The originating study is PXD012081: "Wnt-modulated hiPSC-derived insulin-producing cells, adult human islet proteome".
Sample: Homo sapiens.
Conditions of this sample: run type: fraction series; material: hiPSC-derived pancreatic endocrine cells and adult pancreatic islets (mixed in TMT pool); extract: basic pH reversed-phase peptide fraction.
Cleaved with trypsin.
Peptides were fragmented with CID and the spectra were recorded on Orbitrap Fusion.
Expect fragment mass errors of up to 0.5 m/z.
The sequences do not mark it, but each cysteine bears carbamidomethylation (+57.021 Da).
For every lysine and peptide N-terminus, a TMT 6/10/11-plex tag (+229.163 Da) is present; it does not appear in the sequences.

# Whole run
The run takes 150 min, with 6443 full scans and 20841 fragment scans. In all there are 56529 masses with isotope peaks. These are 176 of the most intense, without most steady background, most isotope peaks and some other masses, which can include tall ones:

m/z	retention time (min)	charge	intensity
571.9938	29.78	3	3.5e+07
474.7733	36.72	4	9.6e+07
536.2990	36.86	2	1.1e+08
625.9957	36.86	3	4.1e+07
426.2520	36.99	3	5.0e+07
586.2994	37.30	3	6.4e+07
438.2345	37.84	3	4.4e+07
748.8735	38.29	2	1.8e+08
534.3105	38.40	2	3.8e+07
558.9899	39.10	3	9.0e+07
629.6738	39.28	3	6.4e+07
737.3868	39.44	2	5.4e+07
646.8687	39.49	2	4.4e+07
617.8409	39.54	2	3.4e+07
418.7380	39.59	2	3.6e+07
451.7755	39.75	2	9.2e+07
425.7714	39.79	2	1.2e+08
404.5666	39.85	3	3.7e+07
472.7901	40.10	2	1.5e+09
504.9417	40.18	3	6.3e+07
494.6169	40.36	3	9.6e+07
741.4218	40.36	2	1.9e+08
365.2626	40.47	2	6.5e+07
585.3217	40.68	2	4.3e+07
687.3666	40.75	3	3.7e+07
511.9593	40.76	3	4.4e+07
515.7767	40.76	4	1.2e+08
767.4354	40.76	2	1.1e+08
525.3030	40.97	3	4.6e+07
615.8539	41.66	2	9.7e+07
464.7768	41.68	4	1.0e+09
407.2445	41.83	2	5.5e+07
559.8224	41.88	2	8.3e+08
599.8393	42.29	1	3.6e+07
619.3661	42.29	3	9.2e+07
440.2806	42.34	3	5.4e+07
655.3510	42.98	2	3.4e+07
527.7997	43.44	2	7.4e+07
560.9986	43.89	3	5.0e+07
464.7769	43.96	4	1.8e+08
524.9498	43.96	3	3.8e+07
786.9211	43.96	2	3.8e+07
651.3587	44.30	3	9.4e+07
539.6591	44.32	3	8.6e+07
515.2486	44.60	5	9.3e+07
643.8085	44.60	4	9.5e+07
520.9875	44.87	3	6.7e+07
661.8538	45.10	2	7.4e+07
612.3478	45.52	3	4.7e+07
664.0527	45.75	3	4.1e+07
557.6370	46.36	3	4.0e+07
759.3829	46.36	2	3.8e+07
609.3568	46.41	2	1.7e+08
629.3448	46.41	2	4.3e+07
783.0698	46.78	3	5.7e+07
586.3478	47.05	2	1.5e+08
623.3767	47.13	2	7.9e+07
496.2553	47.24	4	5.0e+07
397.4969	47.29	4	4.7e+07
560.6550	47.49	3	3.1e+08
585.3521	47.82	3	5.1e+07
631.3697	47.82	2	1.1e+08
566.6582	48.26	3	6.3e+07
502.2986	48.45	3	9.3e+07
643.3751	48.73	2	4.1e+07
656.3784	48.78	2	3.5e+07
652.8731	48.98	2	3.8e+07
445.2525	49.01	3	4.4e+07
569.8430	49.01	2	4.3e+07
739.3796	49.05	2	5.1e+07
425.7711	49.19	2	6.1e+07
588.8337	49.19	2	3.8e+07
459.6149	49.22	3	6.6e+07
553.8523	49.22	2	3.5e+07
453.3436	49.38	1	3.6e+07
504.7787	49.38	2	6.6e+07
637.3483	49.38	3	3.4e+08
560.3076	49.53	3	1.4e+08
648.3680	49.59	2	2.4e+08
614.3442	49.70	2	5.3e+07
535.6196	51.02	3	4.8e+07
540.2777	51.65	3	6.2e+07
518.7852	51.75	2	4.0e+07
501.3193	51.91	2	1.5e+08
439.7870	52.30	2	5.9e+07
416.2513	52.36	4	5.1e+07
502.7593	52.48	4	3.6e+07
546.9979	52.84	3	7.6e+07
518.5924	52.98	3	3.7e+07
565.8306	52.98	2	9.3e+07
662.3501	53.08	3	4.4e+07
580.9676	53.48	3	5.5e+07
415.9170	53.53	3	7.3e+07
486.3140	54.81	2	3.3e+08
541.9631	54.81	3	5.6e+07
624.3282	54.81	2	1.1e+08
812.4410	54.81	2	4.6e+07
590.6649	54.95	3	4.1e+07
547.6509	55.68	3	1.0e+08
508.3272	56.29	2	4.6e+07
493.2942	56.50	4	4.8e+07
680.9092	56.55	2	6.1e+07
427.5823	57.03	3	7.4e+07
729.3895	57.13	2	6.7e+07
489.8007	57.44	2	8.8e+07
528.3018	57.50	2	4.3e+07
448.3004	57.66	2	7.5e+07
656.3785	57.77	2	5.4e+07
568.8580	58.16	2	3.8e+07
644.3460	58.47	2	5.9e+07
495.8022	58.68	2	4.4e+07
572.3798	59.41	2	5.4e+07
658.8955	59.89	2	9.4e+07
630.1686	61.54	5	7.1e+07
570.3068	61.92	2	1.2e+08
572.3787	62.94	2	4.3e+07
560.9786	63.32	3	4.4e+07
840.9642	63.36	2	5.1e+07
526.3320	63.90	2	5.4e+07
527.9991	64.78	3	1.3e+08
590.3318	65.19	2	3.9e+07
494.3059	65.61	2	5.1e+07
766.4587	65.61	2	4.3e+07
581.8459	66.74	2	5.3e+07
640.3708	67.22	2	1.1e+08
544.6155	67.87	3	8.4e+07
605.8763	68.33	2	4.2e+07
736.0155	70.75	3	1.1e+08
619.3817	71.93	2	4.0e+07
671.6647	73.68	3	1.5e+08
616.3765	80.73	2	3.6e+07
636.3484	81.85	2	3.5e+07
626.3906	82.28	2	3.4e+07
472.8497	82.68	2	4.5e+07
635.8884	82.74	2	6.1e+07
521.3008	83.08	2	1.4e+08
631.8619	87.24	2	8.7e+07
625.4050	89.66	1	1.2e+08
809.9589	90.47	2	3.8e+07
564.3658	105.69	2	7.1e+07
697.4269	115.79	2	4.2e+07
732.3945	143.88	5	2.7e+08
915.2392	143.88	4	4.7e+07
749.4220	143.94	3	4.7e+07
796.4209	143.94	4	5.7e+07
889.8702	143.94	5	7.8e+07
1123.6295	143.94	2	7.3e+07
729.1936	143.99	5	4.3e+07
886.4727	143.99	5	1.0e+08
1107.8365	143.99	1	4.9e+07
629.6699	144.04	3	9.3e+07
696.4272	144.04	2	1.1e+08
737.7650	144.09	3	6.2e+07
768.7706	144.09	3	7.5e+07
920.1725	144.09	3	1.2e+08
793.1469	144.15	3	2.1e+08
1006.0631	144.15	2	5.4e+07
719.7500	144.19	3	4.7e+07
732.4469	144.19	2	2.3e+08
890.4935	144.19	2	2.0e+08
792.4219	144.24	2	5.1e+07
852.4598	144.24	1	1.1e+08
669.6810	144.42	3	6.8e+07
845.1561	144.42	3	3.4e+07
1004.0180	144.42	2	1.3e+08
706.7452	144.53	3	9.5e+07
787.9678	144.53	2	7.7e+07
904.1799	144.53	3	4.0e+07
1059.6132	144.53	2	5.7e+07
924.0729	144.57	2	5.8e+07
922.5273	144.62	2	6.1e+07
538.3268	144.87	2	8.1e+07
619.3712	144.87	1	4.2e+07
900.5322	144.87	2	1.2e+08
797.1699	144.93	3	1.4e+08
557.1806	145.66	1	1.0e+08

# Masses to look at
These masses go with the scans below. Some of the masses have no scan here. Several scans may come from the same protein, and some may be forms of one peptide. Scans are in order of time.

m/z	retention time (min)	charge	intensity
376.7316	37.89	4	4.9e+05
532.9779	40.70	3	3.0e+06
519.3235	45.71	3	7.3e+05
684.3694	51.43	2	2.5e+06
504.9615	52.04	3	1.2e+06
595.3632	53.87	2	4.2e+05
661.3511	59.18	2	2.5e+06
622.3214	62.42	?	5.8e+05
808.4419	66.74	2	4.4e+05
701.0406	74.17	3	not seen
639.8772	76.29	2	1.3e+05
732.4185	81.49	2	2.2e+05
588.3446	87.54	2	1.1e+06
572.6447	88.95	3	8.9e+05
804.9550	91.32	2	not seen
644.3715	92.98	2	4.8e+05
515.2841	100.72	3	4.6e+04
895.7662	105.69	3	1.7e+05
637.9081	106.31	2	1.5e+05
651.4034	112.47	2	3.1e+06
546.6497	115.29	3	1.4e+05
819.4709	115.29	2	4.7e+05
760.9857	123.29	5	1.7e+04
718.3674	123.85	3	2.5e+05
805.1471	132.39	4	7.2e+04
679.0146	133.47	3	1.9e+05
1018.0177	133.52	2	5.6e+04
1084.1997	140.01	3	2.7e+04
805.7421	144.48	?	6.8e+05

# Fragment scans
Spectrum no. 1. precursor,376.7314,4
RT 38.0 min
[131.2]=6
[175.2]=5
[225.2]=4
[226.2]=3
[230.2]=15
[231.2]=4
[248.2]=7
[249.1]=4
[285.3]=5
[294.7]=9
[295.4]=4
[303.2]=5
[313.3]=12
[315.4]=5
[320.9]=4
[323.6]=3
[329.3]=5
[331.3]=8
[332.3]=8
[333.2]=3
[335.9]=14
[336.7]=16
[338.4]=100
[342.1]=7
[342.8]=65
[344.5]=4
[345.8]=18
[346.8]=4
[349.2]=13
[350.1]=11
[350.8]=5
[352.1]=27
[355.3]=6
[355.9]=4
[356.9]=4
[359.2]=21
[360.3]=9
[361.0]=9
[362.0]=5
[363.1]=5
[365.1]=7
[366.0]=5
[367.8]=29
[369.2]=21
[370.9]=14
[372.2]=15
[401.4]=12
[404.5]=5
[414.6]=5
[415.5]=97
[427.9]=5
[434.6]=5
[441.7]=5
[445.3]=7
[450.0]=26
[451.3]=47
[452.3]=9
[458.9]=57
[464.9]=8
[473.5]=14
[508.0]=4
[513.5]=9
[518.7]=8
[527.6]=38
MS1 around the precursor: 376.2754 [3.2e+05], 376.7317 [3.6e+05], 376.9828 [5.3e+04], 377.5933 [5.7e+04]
Putative peptide: KLESHLYR
Chance of being right: 0.98
Alternative assignments: none in contention
Source protein: Bromodomain and PHD finger-containing protein 3 (BRPF3, Q9ULD4)
Labelled peaks: [(175.2, "y1"), (451.3, "y3"), (415.5, "b3++"), (458.9, "b4++"), (527.6, "b5++"), (294.7, "y4++ or b1++"), (338.4, "y5++ or y2"), (452.3, "y3 13C")]

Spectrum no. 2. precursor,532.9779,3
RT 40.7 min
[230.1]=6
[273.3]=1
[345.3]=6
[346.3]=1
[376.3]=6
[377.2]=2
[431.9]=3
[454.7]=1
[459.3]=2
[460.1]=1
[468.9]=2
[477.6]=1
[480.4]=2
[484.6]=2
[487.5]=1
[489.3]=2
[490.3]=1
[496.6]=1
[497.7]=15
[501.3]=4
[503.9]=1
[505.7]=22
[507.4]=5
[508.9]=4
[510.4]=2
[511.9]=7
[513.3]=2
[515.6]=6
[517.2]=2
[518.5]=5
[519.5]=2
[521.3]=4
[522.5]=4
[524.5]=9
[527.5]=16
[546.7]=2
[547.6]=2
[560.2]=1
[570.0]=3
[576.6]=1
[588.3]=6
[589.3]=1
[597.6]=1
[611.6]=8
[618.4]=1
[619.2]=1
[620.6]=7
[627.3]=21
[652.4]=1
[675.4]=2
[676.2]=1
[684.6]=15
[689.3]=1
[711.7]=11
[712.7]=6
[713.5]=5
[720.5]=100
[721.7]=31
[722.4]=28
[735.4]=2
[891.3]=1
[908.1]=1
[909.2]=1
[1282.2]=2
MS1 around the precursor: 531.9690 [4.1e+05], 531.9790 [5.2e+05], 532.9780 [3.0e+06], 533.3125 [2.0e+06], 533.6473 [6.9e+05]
Putative peptide: DNEFKEK
Chance of being right: 0.99
Alternative assignments: none in contention
Source protein: Nuclear pore complex protein Nup50 (NUP50, Q9UKX7)
Labelled peaks: [(376.3, "y1"), (431.9, "y3++"), (505.7, "y4++"), (570.0, "y5++"), (627.3, "y6++"), (345.3, "b1"), (588.3, "b3"), (735.4, "b4"), (546.7, "b5++"), (611.6, "b6++"), (377.2, "y1 13C"), (589.3, "b3 13C")]

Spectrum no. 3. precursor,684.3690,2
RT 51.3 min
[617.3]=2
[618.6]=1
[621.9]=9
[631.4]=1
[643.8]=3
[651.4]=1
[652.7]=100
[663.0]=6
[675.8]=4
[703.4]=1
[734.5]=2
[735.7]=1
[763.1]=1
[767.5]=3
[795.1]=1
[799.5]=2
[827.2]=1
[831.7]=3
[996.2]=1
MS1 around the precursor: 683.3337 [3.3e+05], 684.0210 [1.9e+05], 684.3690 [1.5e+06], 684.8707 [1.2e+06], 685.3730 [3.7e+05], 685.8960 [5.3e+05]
Putative peptide: M(ox)LNYQGLQR
Chance of being right: 0.60
Alternative assignments: none in contention
Source protein: Galactocerebrosidase (GALC, P54803), if the peptide is right
Labelled peaks: [(767.5, "b4")]

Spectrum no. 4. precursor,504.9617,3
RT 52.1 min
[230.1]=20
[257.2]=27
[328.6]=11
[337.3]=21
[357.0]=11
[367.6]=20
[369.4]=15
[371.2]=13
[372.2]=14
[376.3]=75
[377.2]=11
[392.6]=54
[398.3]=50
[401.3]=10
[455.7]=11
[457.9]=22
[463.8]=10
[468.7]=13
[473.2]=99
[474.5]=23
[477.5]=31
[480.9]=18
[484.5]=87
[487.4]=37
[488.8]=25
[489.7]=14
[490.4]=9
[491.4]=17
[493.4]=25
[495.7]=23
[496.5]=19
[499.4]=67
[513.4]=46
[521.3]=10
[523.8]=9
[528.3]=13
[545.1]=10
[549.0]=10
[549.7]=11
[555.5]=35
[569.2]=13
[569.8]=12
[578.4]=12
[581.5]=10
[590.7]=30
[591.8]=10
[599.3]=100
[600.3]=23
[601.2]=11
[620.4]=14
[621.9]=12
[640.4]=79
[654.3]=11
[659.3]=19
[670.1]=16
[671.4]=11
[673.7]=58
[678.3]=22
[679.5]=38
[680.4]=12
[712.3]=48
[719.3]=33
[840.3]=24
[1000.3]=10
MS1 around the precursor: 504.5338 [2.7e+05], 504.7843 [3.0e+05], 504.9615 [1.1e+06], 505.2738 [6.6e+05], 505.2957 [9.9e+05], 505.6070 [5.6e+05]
Putative peptide: GLGAAIQCHK
Chance of being right: 0.99
Alternative assignments: none in contention
Source protein: Bromodomain and PHD finger-containing protein 3 (BRPF3, Q9ULD4)
Labelled peaks: [(376.3, "y1"), (513.4, "y2"), (337.3, "y3++"), (401.3, "y4++"), (457.9, "y5++"), (493.4, "y6++"), (528.3, "b4"), (599.3, "b5"), (712.3, "b6"), (357.0, "b6++"), (840.3, "b7"), (372.2, "a2 or y8+++"), (499.4, "p-H2O+++"), (377.2, "y1 13C"), (600.3, "b5 13C")]

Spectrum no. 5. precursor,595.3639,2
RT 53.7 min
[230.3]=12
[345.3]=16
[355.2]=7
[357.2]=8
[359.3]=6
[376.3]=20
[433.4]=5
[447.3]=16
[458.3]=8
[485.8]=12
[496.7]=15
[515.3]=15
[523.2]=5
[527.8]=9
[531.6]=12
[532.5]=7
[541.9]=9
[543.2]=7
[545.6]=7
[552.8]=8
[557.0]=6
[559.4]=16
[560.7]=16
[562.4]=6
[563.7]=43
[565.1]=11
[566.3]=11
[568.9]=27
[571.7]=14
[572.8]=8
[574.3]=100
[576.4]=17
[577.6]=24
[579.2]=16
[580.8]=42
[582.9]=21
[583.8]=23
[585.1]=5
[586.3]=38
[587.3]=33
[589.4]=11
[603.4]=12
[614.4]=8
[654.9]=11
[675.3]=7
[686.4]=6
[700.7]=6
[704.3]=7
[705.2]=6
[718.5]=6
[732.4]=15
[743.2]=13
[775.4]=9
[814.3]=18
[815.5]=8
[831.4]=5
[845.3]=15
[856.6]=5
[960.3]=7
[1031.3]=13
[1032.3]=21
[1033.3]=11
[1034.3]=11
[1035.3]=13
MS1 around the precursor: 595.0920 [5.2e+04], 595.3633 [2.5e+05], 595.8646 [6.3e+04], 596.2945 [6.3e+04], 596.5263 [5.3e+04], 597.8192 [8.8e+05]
Putative peptide: DLGVEAK
Chance of being right: 0.99
Alternative assignments: none in contention
Source protein: Hamartin (TSC1, Q92574)
Labelled peaks: [(376.3, "y1"), (447.3, "y2"), (576.4, "y3"), (675.3, "y4"), (732.4, "y5"), (845.3, "y6"), (345.3, "b1"), (458.3, "b2"), (515.3, "b3"), (614.4, "b4"), (743.2, "b5"), (814.3, "b6"), (359.3, "y1-NH3"), (559.4, "y3-NH3"), (586.3, "p-H2O++")]

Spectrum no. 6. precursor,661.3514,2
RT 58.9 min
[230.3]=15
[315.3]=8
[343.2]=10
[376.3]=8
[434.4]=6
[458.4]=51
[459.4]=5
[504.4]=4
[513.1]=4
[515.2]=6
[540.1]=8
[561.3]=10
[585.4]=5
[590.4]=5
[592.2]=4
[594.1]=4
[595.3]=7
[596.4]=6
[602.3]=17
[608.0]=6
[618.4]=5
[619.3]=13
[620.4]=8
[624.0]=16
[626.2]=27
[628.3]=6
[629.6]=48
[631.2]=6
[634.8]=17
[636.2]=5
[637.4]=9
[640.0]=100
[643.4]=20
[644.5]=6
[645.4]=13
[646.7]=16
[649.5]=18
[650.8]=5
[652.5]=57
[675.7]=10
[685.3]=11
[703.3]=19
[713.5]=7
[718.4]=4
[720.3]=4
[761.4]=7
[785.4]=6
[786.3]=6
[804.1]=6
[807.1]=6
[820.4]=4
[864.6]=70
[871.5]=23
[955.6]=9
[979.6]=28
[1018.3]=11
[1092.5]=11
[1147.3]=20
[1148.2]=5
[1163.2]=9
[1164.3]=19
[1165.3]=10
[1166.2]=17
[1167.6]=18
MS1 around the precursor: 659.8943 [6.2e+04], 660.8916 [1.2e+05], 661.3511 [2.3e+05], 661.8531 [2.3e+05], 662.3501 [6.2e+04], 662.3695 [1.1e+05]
Putative peptide: LDGSTPAFER
Chance of being right: 0.99
Alternative assignments: none in contention
Source protein: Helicase ARIP4 (RAD54L2, Q9Y4B4)
Labelled peaks: [(619.3, "y5"), (720.3, "y6"), (864.6, "y8"), (979.6, "y9"), (343.2, "b1"), (458.4, "b2"), (515.2, "b3"), (602.3, "b4"), (703.3, "b5"), (871.5, "b7"), (504.4, "y4-H2O"), (685.3, "b5-H2O"), (315.3, "a1"), (652.5, "p-H2O++"), (459.4, "b2 13C")]

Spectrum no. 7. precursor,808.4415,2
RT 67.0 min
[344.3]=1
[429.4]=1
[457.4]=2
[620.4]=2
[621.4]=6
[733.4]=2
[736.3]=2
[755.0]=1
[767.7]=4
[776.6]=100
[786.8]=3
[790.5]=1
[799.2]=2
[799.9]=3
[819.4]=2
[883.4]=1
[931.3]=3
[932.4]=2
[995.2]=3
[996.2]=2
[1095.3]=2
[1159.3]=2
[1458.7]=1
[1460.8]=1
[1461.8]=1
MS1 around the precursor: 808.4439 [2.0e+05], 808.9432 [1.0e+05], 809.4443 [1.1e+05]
Putative peptide: NIYLM(ox)DTSGK
Chance of being right: 0.90
Alternative assignments: none in contention
Source protein: Replication protein A 70 kDa DNA-binding subunit (RPA1, P27694)
Labelled peaks: [(621.4, "y4"), (457.4, "b2"), (620.4, "b3"), (733.4, "b4"), (995.2, "b6"), (799.2, "p-H2O++"), (996.2, "b6 13C")]

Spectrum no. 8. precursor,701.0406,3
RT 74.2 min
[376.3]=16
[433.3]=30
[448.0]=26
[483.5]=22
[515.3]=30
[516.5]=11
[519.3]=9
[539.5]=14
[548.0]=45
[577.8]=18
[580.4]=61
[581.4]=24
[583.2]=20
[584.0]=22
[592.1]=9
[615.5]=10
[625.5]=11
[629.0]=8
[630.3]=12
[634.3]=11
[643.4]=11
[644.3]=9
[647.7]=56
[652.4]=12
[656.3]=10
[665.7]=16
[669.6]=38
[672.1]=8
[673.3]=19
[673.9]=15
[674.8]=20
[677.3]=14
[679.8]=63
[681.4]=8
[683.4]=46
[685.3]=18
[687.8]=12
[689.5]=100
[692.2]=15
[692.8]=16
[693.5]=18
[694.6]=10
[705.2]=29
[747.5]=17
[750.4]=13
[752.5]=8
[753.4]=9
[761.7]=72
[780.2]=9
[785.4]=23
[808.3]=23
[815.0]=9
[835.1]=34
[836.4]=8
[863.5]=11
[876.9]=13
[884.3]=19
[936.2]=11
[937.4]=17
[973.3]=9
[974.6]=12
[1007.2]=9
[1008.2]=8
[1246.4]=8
Putative peptide: AVDQHNAEAQDIFGK
Chance of being right: 0.99
Alternative assignments: none in contention
Source protein: Kinesin-like protein KIF11 (KIF11, P52732)
Labelled peaks: [(376.3, "y1"), (433.3, "y2"), (580.4, "y3"), (693.5, "y4"), (515.3, "b3"), (643.4, "b4"), (448.0, "b6++"), (483.5, "b7++"), (548.0, "b8++"), (583.2, "b9++"), (647.7, "b10++"), (705.2, "b11++"), (761.7, "b12++"), (835.1, "b13++"), (863.5, "b14++"), (752.5, "b12-H2O++ or a5"), (581.4, "y3 13C"), (694.6, "y4 13C")]

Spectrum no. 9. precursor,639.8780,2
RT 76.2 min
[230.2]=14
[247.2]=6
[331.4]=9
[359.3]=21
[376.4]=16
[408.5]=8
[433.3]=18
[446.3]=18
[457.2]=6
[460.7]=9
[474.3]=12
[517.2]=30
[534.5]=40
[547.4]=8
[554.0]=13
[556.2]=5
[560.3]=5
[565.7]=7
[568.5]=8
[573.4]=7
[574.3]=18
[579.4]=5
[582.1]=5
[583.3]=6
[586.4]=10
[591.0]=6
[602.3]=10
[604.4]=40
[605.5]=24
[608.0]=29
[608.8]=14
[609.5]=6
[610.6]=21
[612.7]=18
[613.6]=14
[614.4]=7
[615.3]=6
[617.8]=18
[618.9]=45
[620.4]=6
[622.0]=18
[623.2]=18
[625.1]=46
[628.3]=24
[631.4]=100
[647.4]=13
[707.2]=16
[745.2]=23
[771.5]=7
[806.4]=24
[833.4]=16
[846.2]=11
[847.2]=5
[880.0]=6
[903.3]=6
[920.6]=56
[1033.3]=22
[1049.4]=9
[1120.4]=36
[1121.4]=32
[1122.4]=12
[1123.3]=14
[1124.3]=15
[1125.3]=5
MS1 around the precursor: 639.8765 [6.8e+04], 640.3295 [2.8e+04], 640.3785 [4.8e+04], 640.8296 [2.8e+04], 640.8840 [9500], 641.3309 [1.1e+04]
Putative peptide: unidentified

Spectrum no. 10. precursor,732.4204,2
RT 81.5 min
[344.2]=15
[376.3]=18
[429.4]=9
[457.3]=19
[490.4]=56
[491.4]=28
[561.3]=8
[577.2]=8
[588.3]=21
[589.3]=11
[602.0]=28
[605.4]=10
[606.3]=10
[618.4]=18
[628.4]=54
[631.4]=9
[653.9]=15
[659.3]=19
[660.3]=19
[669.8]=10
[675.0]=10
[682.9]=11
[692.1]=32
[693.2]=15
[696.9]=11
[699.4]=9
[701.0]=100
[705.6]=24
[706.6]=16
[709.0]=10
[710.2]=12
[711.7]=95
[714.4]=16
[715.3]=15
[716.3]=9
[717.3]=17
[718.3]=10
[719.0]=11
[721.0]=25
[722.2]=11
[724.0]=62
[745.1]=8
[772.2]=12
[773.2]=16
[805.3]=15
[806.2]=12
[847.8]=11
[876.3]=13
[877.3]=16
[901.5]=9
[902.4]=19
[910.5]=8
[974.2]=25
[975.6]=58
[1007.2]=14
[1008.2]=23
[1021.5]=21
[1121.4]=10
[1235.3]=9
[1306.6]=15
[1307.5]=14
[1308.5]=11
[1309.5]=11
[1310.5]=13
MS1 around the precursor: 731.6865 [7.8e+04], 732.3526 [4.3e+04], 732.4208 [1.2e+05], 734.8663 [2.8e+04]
Putative peptide: NIMALSDGGK
Chance of being right: 0.99
Alternative assignments: none in contention
Source protein: Calbindin (CALB1, P05937)
Labelled peaks: [(376.3, "y1"), (490.4, "y3"), (605.4, "y4"), (344.2, "b1"), (457.3, "b2"), (588.3, "b3"), (659.3, "b4"), (429.4, "a2"), (631.4, "a4")]

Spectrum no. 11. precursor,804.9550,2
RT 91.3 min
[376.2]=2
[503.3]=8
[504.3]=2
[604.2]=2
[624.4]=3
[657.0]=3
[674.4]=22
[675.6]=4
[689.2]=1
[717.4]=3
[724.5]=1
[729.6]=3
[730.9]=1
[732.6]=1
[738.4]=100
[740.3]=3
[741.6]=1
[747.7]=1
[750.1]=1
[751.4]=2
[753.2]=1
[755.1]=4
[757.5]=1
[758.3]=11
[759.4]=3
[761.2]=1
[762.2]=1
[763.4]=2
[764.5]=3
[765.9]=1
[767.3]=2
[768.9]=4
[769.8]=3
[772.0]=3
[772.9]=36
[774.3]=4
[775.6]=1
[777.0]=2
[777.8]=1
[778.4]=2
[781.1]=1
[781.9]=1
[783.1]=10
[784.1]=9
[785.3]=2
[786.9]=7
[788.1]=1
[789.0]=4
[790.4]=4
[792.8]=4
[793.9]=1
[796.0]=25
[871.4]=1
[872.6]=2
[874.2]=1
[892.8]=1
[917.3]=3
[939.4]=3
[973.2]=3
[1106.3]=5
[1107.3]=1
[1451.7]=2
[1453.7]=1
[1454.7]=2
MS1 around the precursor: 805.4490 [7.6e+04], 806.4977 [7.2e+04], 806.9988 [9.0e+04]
Putative peptide: M(ox)QVSSLNEVK
Chance of being right: 0.45
Alternative assignments: none in contention
Source protein: Nucleolar protein 10 (NOL10, Q9BSC4), if the peptide is right
Labelled peaks: [(376.2, "y1"), (503.3, "y7++"), (778.4, "b5"), (674.4, "b4-NH3"), (796.0, "p-H2O++")]

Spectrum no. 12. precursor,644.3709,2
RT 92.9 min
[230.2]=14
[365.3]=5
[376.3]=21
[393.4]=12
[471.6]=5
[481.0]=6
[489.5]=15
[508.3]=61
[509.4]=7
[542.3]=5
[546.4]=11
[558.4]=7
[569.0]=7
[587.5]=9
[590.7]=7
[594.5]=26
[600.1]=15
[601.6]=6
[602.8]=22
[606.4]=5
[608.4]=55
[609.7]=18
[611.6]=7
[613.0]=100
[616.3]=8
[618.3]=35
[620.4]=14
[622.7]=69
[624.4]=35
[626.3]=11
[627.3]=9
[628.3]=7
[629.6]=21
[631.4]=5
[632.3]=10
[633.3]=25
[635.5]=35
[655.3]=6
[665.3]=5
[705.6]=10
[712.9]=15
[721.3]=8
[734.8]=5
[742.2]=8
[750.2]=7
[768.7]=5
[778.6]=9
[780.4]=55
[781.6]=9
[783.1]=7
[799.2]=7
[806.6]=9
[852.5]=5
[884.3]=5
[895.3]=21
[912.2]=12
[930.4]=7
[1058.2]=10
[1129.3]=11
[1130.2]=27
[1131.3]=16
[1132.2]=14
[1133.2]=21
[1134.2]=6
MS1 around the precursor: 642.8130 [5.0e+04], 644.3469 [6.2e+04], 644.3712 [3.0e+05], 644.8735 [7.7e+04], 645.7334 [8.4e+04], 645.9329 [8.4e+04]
Putative peptide: YDFSGLK
Chance of being right: 0.99
Alternative assignments: none in contention
Source protein: Ceramide kinase (CERK, Q8TCT0)
Labelled peaks: [(376.3, "y1"), (489.5, "y2"), (546.4, "y3"), (633.3, "y4"), (780.4, "y5"), (895.3, "y6"), (393.4, "b1"), (508.3, "b2"), (655.3, "b3"), (742.2, "b4"), (799.2, "b5"), (616.3, "y4-NH3"), (365.3, "a1"), (635.5, "p-H2O++"), (509.4, "b2 13C")]

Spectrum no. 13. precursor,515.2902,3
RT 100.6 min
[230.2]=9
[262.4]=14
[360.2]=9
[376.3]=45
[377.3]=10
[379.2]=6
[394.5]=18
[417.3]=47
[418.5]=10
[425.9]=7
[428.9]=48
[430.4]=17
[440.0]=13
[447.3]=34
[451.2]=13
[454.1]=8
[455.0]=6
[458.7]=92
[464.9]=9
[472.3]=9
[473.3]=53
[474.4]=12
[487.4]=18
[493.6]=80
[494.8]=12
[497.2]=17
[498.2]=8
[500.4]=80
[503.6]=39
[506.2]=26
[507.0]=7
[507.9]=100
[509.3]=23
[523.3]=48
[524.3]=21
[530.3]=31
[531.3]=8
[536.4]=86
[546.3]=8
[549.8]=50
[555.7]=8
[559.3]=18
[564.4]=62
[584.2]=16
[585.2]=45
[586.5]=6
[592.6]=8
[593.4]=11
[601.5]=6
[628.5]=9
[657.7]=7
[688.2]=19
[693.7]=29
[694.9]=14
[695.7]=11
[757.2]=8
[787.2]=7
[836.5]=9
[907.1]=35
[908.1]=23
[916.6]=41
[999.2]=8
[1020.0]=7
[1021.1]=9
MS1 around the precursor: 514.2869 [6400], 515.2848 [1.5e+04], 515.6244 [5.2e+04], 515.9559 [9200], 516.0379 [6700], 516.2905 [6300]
Putative peptide: AGCLGVNLIGANR
Chance of being right: 0.98
Alternative assignments: none in contention
Source protein: Helicase ARIP4 (RAD54L2, Q9Y4B4)
Labelled peaks: [(360.2, "y3"), (417.3, "y4"), (530.3, "y5"), (379.2, "y7++"), (428.9, "y8++"), (688.2, "b5"), (787.2, "b6"), (394.5, "b6++"), (451.2, "b7++"), (507.9, "b8++"), (564.4, "b9++"), (628.5, "b11++"), (531.3, "y5 13C")]

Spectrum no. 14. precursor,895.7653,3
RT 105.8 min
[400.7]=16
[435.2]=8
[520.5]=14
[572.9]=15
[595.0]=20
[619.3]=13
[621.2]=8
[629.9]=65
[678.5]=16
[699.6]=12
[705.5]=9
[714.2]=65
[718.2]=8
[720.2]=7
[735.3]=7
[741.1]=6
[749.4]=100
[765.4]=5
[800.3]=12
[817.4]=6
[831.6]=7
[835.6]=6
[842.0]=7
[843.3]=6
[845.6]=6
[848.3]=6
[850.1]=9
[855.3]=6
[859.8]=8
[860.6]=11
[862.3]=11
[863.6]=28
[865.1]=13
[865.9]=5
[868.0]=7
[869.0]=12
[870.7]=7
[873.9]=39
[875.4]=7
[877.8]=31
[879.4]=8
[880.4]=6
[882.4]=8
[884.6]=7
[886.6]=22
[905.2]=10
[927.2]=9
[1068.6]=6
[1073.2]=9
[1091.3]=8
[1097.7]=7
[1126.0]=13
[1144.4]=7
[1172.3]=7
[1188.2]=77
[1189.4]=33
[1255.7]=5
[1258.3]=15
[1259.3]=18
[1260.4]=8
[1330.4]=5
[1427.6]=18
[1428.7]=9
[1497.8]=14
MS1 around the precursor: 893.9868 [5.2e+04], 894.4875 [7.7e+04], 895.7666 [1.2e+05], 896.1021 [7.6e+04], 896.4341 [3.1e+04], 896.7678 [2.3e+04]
Putative peptide: RGNAGDCLANPAAPWGQGIDMER
Chance of being right: 0.99
Alternative assignments: none in contention
Source protein: Glutamate receptor 4 (GRIA4, P48058)
Labelled peaks: [(435.2, "y3"), (720.2, "y6"), (848.3, "y7"), (905.2, "y8"), (1091.3, "y9"), (1188.2, "y10"), (595.0, "y10++"), (1259.3, "y11"), (1330.4, "y12"), (1427.6, "y13"), (863.6, "y16++"), (800.3, "b6"), (400.7, "b6++"), (1144.4, "b9"), (572.9, "b9++"), (1258.3, "b10"), (678.5, "b11++"), (1497.8, "b13"), (749.4, "b13++"), (1068.6, "b19++"), (1126.0, "b20++"), (629.9, "y11++ or b10++"), (714.2, "y13++ or b12++"), (882.4, "b15-NH3++ or b15-H2O++"), (1073.2, "b8 or y9-H2O"), (1189.4, "y10 13C"), (1260.4, "y11 13C"), (1428.7, "y13 13C")]

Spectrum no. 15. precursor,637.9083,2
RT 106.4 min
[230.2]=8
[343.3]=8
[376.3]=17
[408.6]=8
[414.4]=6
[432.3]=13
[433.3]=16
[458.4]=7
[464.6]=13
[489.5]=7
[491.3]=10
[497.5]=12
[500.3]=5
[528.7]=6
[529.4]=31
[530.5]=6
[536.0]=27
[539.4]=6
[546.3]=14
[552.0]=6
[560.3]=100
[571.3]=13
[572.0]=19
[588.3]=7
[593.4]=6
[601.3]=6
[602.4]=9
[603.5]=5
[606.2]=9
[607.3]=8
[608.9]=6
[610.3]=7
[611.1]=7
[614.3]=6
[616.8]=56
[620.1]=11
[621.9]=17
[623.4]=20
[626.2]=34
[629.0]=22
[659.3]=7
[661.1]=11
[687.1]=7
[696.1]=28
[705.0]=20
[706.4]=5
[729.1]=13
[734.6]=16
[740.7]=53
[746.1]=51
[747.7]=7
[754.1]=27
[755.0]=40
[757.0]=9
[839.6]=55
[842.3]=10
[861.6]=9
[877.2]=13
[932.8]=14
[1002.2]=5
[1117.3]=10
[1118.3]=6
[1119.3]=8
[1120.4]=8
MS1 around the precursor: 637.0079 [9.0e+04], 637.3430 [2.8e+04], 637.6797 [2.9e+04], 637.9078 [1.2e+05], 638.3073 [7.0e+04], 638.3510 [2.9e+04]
Putative peptide: LADSLIGK
Chance of being right: 0.85
Alternative assignments: LADISLGK, 0.15
More than one sequence is compatible with the scan.
Source protein: Spindlin-4 (SPIN4, Q56A73)
Labelled peaks (best match): [(376.3, "y1"), (433.3, "y2"), (546.3, "y3"), (659.3, "y4"), (861.6, "y6"), (932.8, "y7"), (343.3, "b1"), (414.4, "b2"), (529.4, "b3"), (588.3, "a4"), (629.0, "p-H2O++"), (530.5, "b3 13C")]

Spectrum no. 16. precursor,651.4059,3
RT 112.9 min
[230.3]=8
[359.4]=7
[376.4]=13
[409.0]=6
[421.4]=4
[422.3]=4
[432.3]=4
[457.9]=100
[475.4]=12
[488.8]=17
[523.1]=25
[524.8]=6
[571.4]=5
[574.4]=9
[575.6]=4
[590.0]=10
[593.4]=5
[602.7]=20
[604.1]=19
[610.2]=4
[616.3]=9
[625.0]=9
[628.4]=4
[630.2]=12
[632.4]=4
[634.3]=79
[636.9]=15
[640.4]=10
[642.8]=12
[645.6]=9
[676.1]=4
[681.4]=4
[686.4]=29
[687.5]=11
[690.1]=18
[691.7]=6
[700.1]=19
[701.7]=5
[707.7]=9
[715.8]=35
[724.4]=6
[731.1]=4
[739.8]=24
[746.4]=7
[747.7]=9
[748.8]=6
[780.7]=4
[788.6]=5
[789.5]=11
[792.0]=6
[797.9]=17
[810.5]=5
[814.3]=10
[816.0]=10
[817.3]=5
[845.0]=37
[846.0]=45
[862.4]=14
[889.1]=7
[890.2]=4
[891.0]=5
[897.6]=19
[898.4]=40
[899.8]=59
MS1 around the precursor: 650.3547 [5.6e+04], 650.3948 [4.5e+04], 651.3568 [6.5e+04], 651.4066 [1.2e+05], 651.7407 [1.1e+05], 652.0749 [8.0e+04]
Putative peptide: EVIDKYTAVVK
Chance of being right: 0.99
Alternative assignments: none in contention
Source protein: DNA/RNA-binding protein KIN17 (KIN, O60870)
Labelled peaks: [(376.4, "y1"), (475.4, "y2"), (574.4, "y3"), (746.4, "y5"), (634.3, "y7++"), (691.7, "y8++"), (797.9, "y10++"), (571.4, "b3"), (686.4, "b4"), (604.1, "b6++"), (690.1, "b8++"), (628.4, "y4-NH3"), (739.8, "b9++ or y9-NH3++"), (575.6, "y3 13C"), (687.5, "b4 13C")]

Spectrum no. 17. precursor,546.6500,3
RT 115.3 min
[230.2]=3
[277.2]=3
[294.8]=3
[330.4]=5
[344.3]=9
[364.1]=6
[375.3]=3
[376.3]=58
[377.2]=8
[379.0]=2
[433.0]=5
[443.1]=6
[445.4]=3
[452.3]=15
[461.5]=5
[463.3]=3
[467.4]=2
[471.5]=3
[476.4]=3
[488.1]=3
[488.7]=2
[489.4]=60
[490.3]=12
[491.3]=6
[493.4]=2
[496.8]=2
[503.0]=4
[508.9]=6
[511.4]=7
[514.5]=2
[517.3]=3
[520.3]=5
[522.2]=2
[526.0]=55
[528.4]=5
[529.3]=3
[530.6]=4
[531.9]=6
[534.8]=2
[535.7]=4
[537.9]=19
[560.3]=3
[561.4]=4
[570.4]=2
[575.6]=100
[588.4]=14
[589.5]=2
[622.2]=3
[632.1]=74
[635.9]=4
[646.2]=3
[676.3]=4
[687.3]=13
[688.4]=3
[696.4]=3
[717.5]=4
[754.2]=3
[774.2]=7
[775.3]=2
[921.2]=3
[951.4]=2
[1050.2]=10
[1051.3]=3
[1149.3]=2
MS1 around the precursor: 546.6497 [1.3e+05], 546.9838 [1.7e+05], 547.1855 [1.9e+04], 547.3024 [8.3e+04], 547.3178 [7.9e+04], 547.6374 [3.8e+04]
Putative peptide: NM(ox)PVSFEVIK
Chance of being right: 0.99
Alternative assignments: none in contention
Source protein: Double-stranded RNA-binding protein Staufen homolog 2 (STAU2, Q9NUL3)
Labelled peaks: [(376.3, "y1"), (489.4, "y2"), (717.5, "y4"), (476.4, "y6++"), (344.3, "b1"), (687.3, "b4"), (575.6, "b8++"), (632.1, "b9++"), (452.3, "b6-H2O++"), (463.3, "a2"), (560.3, "a3"), (526.0, "y7++ or b7++"), (588.4, "y3 or b3"), (377.2, "y1 13C"), (490.3, "y2 13C"), (688.4, "b4 13C")]

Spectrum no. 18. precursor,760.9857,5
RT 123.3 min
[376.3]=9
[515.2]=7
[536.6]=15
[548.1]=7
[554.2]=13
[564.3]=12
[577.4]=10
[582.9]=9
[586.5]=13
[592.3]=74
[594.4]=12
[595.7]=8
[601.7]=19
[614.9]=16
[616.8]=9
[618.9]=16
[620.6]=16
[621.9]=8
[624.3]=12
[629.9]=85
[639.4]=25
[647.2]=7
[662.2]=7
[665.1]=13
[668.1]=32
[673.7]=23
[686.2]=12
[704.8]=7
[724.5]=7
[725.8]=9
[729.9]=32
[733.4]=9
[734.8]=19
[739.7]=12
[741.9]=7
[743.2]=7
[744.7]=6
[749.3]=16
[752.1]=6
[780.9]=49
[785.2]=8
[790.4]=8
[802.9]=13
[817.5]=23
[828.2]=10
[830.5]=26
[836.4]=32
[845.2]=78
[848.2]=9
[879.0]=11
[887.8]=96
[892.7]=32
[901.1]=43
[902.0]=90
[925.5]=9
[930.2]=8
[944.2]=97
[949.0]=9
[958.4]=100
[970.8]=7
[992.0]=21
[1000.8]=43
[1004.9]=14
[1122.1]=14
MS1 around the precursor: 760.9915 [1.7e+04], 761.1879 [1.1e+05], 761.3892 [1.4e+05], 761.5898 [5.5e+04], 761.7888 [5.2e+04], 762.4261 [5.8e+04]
Putative peptide: LNHPVTHVDQSSDNIIIETLNHEHYECK
Chance of being right: 0.99
Alternative assignments: none in contention
Source protein: Amine oxidase [flavin-containing] A (MAOA, P21397)
Labelled peaks: [(376.3, "y1"), (845.2, "y11++"), (594.4, "b3"), (790.4, "b5"), (564.3, "b8++"), (621.9, "b9++"), (686.2, "b10++"), (830.5, "b13++"), (887.8, "b14++"), (592.3, "b14+++"), (944.2, "b15++"), (629.9, "b15+++"), (1000.8, "b16++"), (1122.1, "b18++"), (577.4, "b3-NH3")]

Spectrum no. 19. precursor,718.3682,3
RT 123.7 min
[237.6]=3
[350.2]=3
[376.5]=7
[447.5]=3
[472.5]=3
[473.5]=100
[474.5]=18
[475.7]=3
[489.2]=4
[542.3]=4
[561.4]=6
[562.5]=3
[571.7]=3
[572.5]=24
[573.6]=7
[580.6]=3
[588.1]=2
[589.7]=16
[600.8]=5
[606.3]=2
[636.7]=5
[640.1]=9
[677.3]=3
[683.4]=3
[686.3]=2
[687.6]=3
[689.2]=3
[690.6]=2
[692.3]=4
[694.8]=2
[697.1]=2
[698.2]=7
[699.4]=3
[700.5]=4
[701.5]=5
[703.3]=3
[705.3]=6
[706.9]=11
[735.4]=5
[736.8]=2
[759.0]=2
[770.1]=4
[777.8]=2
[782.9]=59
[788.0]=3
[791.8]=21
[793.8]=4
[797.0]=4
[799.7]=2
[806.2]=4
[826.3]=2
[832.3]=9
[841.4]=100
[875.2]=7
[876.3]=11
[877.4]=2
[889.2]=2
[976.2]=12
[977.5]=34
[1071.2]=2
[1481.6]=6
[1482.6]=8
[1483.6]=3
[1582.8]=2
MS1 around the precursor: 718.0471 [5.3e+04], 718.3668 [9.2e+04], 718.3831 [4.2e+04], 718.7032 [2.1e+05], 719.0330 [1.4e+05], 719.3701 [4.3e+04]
Putative peptide: none found

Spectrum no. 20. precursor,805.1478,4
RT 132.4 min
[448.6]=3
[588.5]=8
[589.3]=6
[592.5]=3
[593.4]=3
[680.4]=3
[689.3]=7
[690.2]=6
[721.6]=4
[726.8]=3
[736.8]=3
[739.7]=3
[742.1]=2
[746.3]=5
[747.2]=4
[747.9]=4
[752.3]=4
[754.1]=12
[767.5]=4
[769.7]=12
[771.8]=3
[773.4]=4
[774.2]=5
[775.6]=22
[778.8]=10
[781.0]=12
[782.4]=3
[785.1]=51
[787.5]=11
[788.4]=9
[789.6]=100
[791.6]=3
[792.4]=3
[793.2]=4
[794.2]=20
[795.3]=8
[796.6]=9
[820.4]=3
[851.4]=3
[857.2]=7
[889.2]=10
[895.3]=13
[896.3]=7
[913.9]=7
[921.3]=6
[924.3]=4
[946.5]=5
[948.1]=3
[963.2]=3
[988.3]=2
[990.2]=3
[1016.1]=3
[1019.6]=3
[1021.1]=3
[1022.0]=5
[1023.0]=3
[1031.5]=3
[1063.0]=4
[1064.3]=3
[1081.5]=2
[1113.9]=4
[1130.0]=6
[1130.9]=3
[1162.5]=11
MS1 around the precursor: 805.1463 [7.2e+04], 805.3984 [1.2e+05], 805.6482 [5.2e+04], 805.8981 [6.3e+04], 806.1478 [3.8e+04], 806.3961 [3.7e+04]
Putative peptide: FTNSDTPTSFNHM(ox)DSDKLSGLWSR
Chance of being right: 0.99
Alternative assignments: none in contention
Source protein: Torsin-1A-interacting protein 2 (TOR1AIP2, Q8NFQ8)
Labelled peaks: [(588.5, "y8++"), (820.4, "y12++"), (889.2, "y13++"), (1019.6, "y15++"), (794.2, "b5"), (895.3, "b6"), (789.6, "b12++"), (781.0, "b12-H2O++"), (1162.5, "b9-H2O or y18++"), (795.3, "b5 13C"), (896.3, "b6 13C")]

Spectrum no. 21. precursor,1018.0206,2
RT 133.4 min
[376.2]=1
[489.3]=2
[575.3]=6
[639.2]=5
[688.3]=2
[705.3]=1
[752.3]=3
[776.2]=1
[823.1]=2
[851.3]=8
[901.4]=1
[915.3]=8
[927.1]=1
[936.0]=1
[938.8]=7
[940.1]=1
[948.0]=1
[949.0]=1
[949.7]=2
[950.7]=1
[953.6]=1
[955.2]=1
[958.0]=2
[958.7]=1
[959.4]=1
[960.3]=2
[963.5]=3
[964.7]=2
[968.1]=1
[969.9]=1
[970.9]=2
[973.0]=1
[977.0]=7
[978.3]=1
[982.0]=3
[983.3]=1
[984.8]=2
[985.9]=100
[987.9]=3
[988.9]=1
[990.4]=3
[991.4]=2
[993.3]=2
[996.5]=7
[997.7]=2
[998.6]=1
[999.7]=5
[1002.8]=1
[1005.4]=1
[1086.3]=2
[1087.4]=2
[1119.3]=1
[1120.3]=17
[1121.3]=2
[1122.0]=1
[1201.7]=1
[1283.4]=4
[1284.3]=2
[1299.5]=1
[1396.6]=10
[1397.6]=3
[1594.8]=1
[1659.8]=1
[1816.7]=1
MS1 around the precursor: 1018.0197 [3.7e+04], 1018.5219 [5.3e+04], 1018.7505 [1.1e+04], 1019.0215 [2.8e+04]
Putative peptide: FM(ox)DLYPCSASELK
Chance of being right: 0.99
Alternative assignments: none in contention
Source protein: Cleavage stimulation factor subunit 3 (CSTF3, Q12996)
Labelled peaks: [(705.3, "y4"), (1120.3, "y8"), (1396.6, "y10"), (639.2, "b3"), (752.3, "b4"), (915.3, "b5"), (688.3, "y4-NH3"), (1121.3, "y8 13C"), (1397.6, "y10 13C")]

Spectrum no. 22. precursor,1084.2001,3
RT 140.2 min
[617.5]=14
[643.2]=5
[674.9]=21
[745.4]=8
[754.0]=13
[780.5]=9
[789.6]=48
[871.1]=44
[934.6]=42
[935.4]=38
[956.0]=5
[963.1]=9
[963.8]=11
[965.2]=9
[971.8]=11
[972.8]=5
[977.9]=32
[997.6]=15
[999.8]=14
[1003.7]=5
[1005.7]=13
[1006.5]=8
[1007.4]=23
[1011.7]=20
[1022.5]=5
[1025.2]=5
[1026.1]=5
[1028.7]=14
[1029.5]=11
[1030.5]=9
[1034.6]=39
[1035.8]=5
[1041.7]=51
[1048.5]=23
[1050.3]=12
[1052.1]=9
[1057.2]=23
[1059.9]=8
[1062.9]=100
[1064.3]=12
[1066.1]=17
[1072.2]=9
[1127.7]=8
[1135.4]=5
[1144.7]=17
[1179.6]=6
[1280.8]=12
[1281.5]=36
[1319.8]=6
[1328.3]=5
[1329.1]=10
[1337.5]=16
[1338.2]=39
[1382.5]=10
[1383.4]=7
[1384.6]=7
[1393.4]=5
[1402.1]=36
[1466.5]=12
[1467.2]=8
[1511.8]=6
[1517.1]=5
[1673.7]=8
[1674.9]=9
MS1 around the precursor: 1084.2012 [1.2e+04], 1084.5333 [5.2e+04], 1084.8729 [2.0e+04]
Putative peptide: DKEAM(ox)ALDGTAYQGSSSTCILQETSL
Chance of being right: 0.99
Alternative assignments: none in contention
Source protein: Sodium-dependent multivitamin transporter (SLC5A6, Q9Y289)
Labelled peaks: [(1064.3, "y9"), (1382.5, "y13"), (1673.7, "y15"), (617.5, "b7++"), (674.9, "b8++"), (754.0, "b10++"), (789.6, "b11++"), (871.1, "b12++"), (963.8, "b14++"), (1007.4, "b15++"), (1050.3, "b16++"), (1144.7, "b18++"), (1281.5, "b20++"), (1337.5, "b21++"), (1402.1, "b22++"), (1466.5, "b23++"), (1517.1, "b24++"), (1041.7, "b16-H2O++"), (1383.4, "y13 13C"), (1674.9, "y15 13C")]

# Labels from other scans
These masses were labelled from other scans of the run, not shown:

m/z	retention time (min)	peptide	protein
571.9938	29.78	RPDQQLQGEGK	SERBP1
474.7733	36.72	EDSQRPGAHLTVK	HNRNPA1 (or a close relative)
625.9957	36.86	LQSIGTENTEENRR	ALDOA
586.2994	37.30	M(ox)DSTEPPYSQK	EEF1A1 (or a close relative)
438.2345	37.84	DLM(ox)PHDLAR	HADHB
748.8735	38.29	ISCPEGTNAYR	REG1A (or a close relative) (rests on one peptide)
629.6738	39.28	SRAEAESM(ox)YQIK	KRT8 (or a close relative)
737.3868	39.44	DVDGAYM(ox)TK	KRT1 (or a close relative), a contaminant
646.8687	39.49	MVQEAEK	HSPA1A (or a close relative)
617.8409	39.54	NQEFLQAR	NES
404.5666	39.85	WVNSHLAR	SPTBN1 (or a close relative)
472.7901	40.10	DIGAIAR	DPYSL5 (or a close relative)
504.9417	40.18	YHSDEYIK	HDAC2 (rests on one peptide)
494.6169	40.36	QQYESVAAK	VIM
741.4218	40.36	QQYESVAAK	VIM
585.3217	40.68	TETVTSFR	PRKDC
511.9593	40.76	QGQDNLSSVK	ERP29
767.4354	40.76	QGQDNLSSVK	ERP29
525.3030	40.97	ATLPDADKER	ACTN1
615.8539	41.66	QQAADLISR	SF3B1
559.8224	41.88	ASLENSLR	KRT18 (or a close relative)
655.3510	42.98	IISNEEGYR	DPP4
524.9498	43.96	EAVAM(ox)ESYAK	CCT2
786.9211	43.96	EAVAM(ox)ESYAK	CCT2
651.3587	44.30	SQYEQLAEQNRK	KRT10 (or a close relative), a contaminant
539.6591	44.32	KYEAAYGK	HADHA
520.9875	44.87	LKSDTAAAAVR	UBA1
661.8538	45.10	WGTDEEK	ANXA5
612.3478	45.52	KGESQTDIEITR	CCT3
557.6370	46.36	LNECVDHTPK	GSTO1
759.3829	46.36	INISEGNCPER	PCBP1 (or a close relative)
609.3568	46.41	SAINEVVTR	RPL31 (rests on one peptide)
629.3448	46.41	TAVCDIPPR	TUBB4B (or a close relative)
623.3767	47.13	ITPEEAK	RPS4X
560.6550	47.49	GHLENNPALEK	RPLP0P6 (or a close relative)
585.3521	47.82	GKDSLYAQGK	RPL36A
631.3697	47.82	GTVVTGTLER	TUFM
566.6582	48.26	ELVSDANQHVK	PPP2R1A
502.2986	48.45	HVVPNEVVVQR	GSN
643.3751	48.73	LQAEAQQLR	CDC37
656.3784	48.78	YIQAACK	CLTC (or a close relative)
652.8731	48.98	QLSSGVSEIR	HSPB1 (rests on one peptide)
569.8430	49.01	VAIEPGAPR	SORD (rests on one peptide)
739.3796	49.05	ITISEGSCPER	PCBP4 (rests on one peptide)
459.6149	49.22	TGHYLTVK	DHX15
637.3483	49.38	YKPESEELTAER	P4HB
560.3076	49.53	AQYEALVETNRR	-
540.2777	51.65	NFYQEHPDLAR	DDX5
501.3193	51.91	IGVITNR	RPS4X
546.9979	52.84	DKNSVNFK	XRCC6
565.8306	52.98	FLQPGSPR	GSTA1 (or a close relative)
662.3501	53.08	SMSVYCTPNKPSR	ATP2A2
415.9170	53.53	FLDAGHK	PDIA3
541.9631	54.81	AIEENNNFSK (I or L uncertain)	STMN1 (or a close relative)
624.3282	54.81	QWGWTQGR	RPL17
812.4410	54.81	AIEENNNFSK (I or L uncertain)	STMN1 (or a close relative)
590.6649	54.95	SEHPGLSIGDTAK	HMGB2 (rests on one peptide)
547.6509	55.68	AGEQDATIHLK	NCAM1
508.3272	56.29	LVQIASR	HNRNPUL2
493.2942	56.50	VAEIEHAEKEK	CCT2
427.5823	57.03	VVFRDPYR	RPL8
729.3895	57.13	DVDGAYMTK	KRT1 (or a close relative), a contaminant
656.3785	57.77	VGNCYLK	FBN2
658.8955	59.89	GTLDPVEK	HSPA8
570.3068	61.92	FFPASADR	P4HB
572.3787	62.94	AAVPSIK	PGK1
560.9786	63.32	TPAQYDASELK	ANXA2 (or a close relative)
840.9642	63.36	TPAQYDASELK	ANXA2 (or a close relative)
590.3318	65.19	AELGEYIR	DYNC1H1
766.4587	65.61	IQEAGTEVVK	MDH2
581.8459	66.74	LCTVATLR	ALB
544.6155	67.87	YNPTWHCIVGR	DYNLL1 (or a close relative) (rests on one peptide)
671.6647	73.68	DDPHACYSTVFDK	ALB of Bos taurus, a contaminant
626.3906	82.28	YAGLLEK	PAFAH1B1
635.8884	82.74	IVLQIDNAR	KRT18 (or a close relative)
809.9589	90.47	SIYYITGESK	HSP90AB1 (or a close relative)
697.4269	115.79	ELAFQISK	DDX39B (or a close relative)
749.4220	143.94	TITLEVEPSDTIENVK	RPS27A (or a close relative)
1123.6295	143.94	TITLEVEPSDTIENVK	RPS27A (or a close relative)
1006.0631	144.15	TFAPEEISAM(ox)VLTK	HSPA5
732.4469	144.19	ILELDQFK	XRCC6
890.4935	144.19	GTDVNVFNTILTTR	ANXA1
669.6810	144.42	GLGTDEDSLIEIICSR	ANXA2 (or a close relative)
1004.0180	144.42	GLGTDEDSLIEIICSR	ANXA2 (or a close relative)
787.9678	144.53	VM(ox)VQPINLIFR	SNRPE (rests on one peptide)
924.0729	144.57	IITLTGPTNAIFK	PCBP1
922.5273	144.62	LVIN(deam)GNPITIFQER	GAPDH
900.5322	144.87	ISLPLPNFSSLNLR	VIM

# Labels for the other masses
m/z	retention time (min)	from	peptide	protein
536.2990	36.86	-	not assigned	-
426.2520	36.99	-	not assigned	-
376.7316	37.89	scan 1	KLESHLYR	BRPF3
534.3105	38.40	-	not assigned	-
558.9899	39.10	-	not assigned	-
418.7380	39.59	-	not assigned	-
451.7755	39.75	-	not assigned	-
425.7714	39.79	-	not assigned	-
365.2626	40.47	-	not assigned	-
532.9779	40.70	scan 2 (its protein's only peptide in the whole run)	DNEFKEK	NUP50 (rests on one peptide)
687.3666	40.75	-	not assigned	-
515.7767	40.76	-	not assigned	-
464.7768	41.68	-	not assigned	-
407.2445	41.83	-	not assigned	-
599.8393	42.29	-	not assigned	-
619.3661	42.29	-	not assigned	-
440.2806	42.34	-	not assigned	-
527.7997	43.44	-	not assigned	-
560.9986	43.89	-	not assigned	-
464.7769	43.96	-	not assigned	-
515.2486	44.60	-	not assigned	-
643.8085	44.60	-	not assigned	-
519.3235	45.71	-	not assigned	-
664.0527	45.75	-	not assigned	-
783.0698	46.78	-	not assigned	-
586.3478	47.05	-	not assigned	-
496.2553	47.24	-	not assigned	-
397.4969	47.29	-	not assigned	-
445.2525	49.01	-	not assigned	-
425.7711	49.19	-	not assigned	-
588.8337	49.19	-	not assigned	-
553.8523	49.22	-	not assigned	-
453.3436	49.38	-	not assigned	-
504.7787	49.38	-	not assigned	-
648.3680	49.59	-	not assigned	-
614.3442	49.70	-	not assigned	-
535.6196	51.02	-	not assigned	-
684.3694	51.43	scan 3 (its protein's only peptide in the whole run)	M(ox)LNYQGLQR (uncertain)	GALC, if the peptide is right (rests on one peptide)
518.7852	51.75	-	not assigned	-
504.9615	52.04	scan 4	GLGAAIQCHK	BRPF3
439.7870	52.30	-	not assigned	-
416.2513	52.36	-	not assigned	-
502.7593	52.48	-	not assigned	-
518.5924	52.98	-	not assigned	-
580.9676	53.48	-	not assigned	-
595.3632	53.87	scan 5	DLGVEAK	TSC1
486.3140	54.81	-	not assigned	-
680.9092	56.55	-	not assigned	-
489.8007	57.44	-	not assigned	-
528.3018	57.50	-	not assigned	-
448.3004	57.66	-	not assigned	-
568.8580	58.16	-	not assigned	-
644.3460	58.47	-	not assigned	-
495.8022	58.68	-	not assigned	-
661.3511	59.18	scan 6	LDGSTPAFER	RAD54L2
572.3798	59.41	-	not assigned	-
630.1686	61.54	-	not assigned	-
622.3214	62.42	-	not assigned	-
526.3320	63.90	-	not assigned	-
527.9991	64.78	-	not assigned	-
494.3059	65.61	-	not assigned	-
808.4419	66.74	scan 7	NIYLM(ox)DTSGK	RPA1
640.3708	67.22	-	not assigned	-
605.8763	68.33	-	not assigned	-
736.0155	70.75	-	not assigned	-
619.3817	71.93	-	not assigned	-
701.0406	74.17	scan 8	AVDQHNAEAQDIFGK	KIF11
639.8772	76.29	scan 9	not assigned	-
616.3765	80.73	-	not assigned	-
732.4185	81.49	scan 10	NIMALSDGGK	CALB1
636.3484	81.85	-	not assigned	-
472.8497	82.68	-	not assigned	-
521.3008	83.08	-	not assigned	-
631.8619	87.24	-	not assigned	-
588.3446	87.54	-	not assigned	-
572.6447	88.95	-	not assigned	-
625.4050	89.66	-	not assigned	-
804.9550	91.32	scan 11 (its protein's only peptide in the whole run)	M(ox)QVSSLNEVK (only a guess)	NOL10, if the peptide is right (rests on one peptide)
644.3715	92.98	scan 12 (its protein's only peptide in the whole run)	YDFSGLK	CERK (rests on one peptide)
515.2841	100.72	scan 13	AGCLGVNLIGANR	RAD54L2
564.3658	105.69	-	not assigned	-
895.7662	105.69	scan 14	RGNAGDCLANPAAPWGQGIDMER	GRIA4
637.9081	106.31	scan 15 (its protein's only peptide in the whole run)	LADSLIGK	SPIN4 (rests on one peptide)
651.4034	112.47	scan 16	EVIDKYTAVVK	KIN
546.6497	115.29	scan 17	NM(ox)PVSFEVIK	STAU2
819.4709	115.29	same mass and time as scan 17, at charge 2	NM(ox)PVSFEVIK	STAU2
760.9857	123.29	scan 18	LNHPVTHVDQSSDNIIIETLNHEHYECK	MAOA
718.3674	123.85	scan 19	not assigned	-
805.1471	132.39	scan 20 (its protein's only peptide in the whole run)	FTNSDTPTSFNHM(ox)DSDKLSGLWSR	TOR1AIP2 (rests on one peptide)
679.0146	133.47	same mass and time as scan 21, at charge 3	FM(ox)DLYPCSASELK	CSTF3
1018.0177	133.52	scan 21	FM(ox)DLYPCSASELK	CSTF3
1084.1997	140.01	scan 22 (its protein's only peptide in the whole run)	DKEAM(ox)ALDGTAYQGSSSTCILQETSL	SLC5A6 (rests on one peptide)
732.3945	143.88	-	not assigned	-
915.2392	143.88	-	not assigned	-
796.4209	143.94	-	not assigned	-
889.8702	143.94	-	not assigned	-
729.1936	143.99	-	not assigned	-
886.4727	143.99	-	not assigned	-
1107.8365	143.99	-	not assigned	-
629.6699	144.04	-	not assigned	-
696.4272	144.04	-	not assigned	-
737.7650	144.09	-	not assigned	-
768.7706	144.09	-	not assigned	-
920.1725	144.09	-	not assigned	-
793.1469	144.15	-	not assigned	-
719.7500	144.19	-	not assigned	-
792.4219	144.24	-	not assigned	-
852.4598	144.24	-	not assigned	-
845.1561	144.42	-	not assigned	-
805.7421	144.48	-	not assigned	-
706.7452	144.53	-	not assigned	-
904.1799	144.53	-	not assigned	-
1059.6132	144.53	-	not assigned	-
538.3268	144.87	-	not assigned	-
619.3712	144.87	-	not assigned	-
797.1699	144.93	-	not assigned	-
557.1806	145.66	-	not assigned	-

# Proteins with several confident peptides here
- Scans 1 and 4: 2 peptides of Bromodomain and PHD finger-containing protein 3 (BRPF3, Q9ULD4). These scans cover residues 332-341 and 642-649 of its 1205 residues.
- Scans 6 and 13: 2 peptides of Helicase ARIP4 (RAD54L2, Q9Y4B4). These scans cover residues 785-794 and 818-830 of its 1467 residues.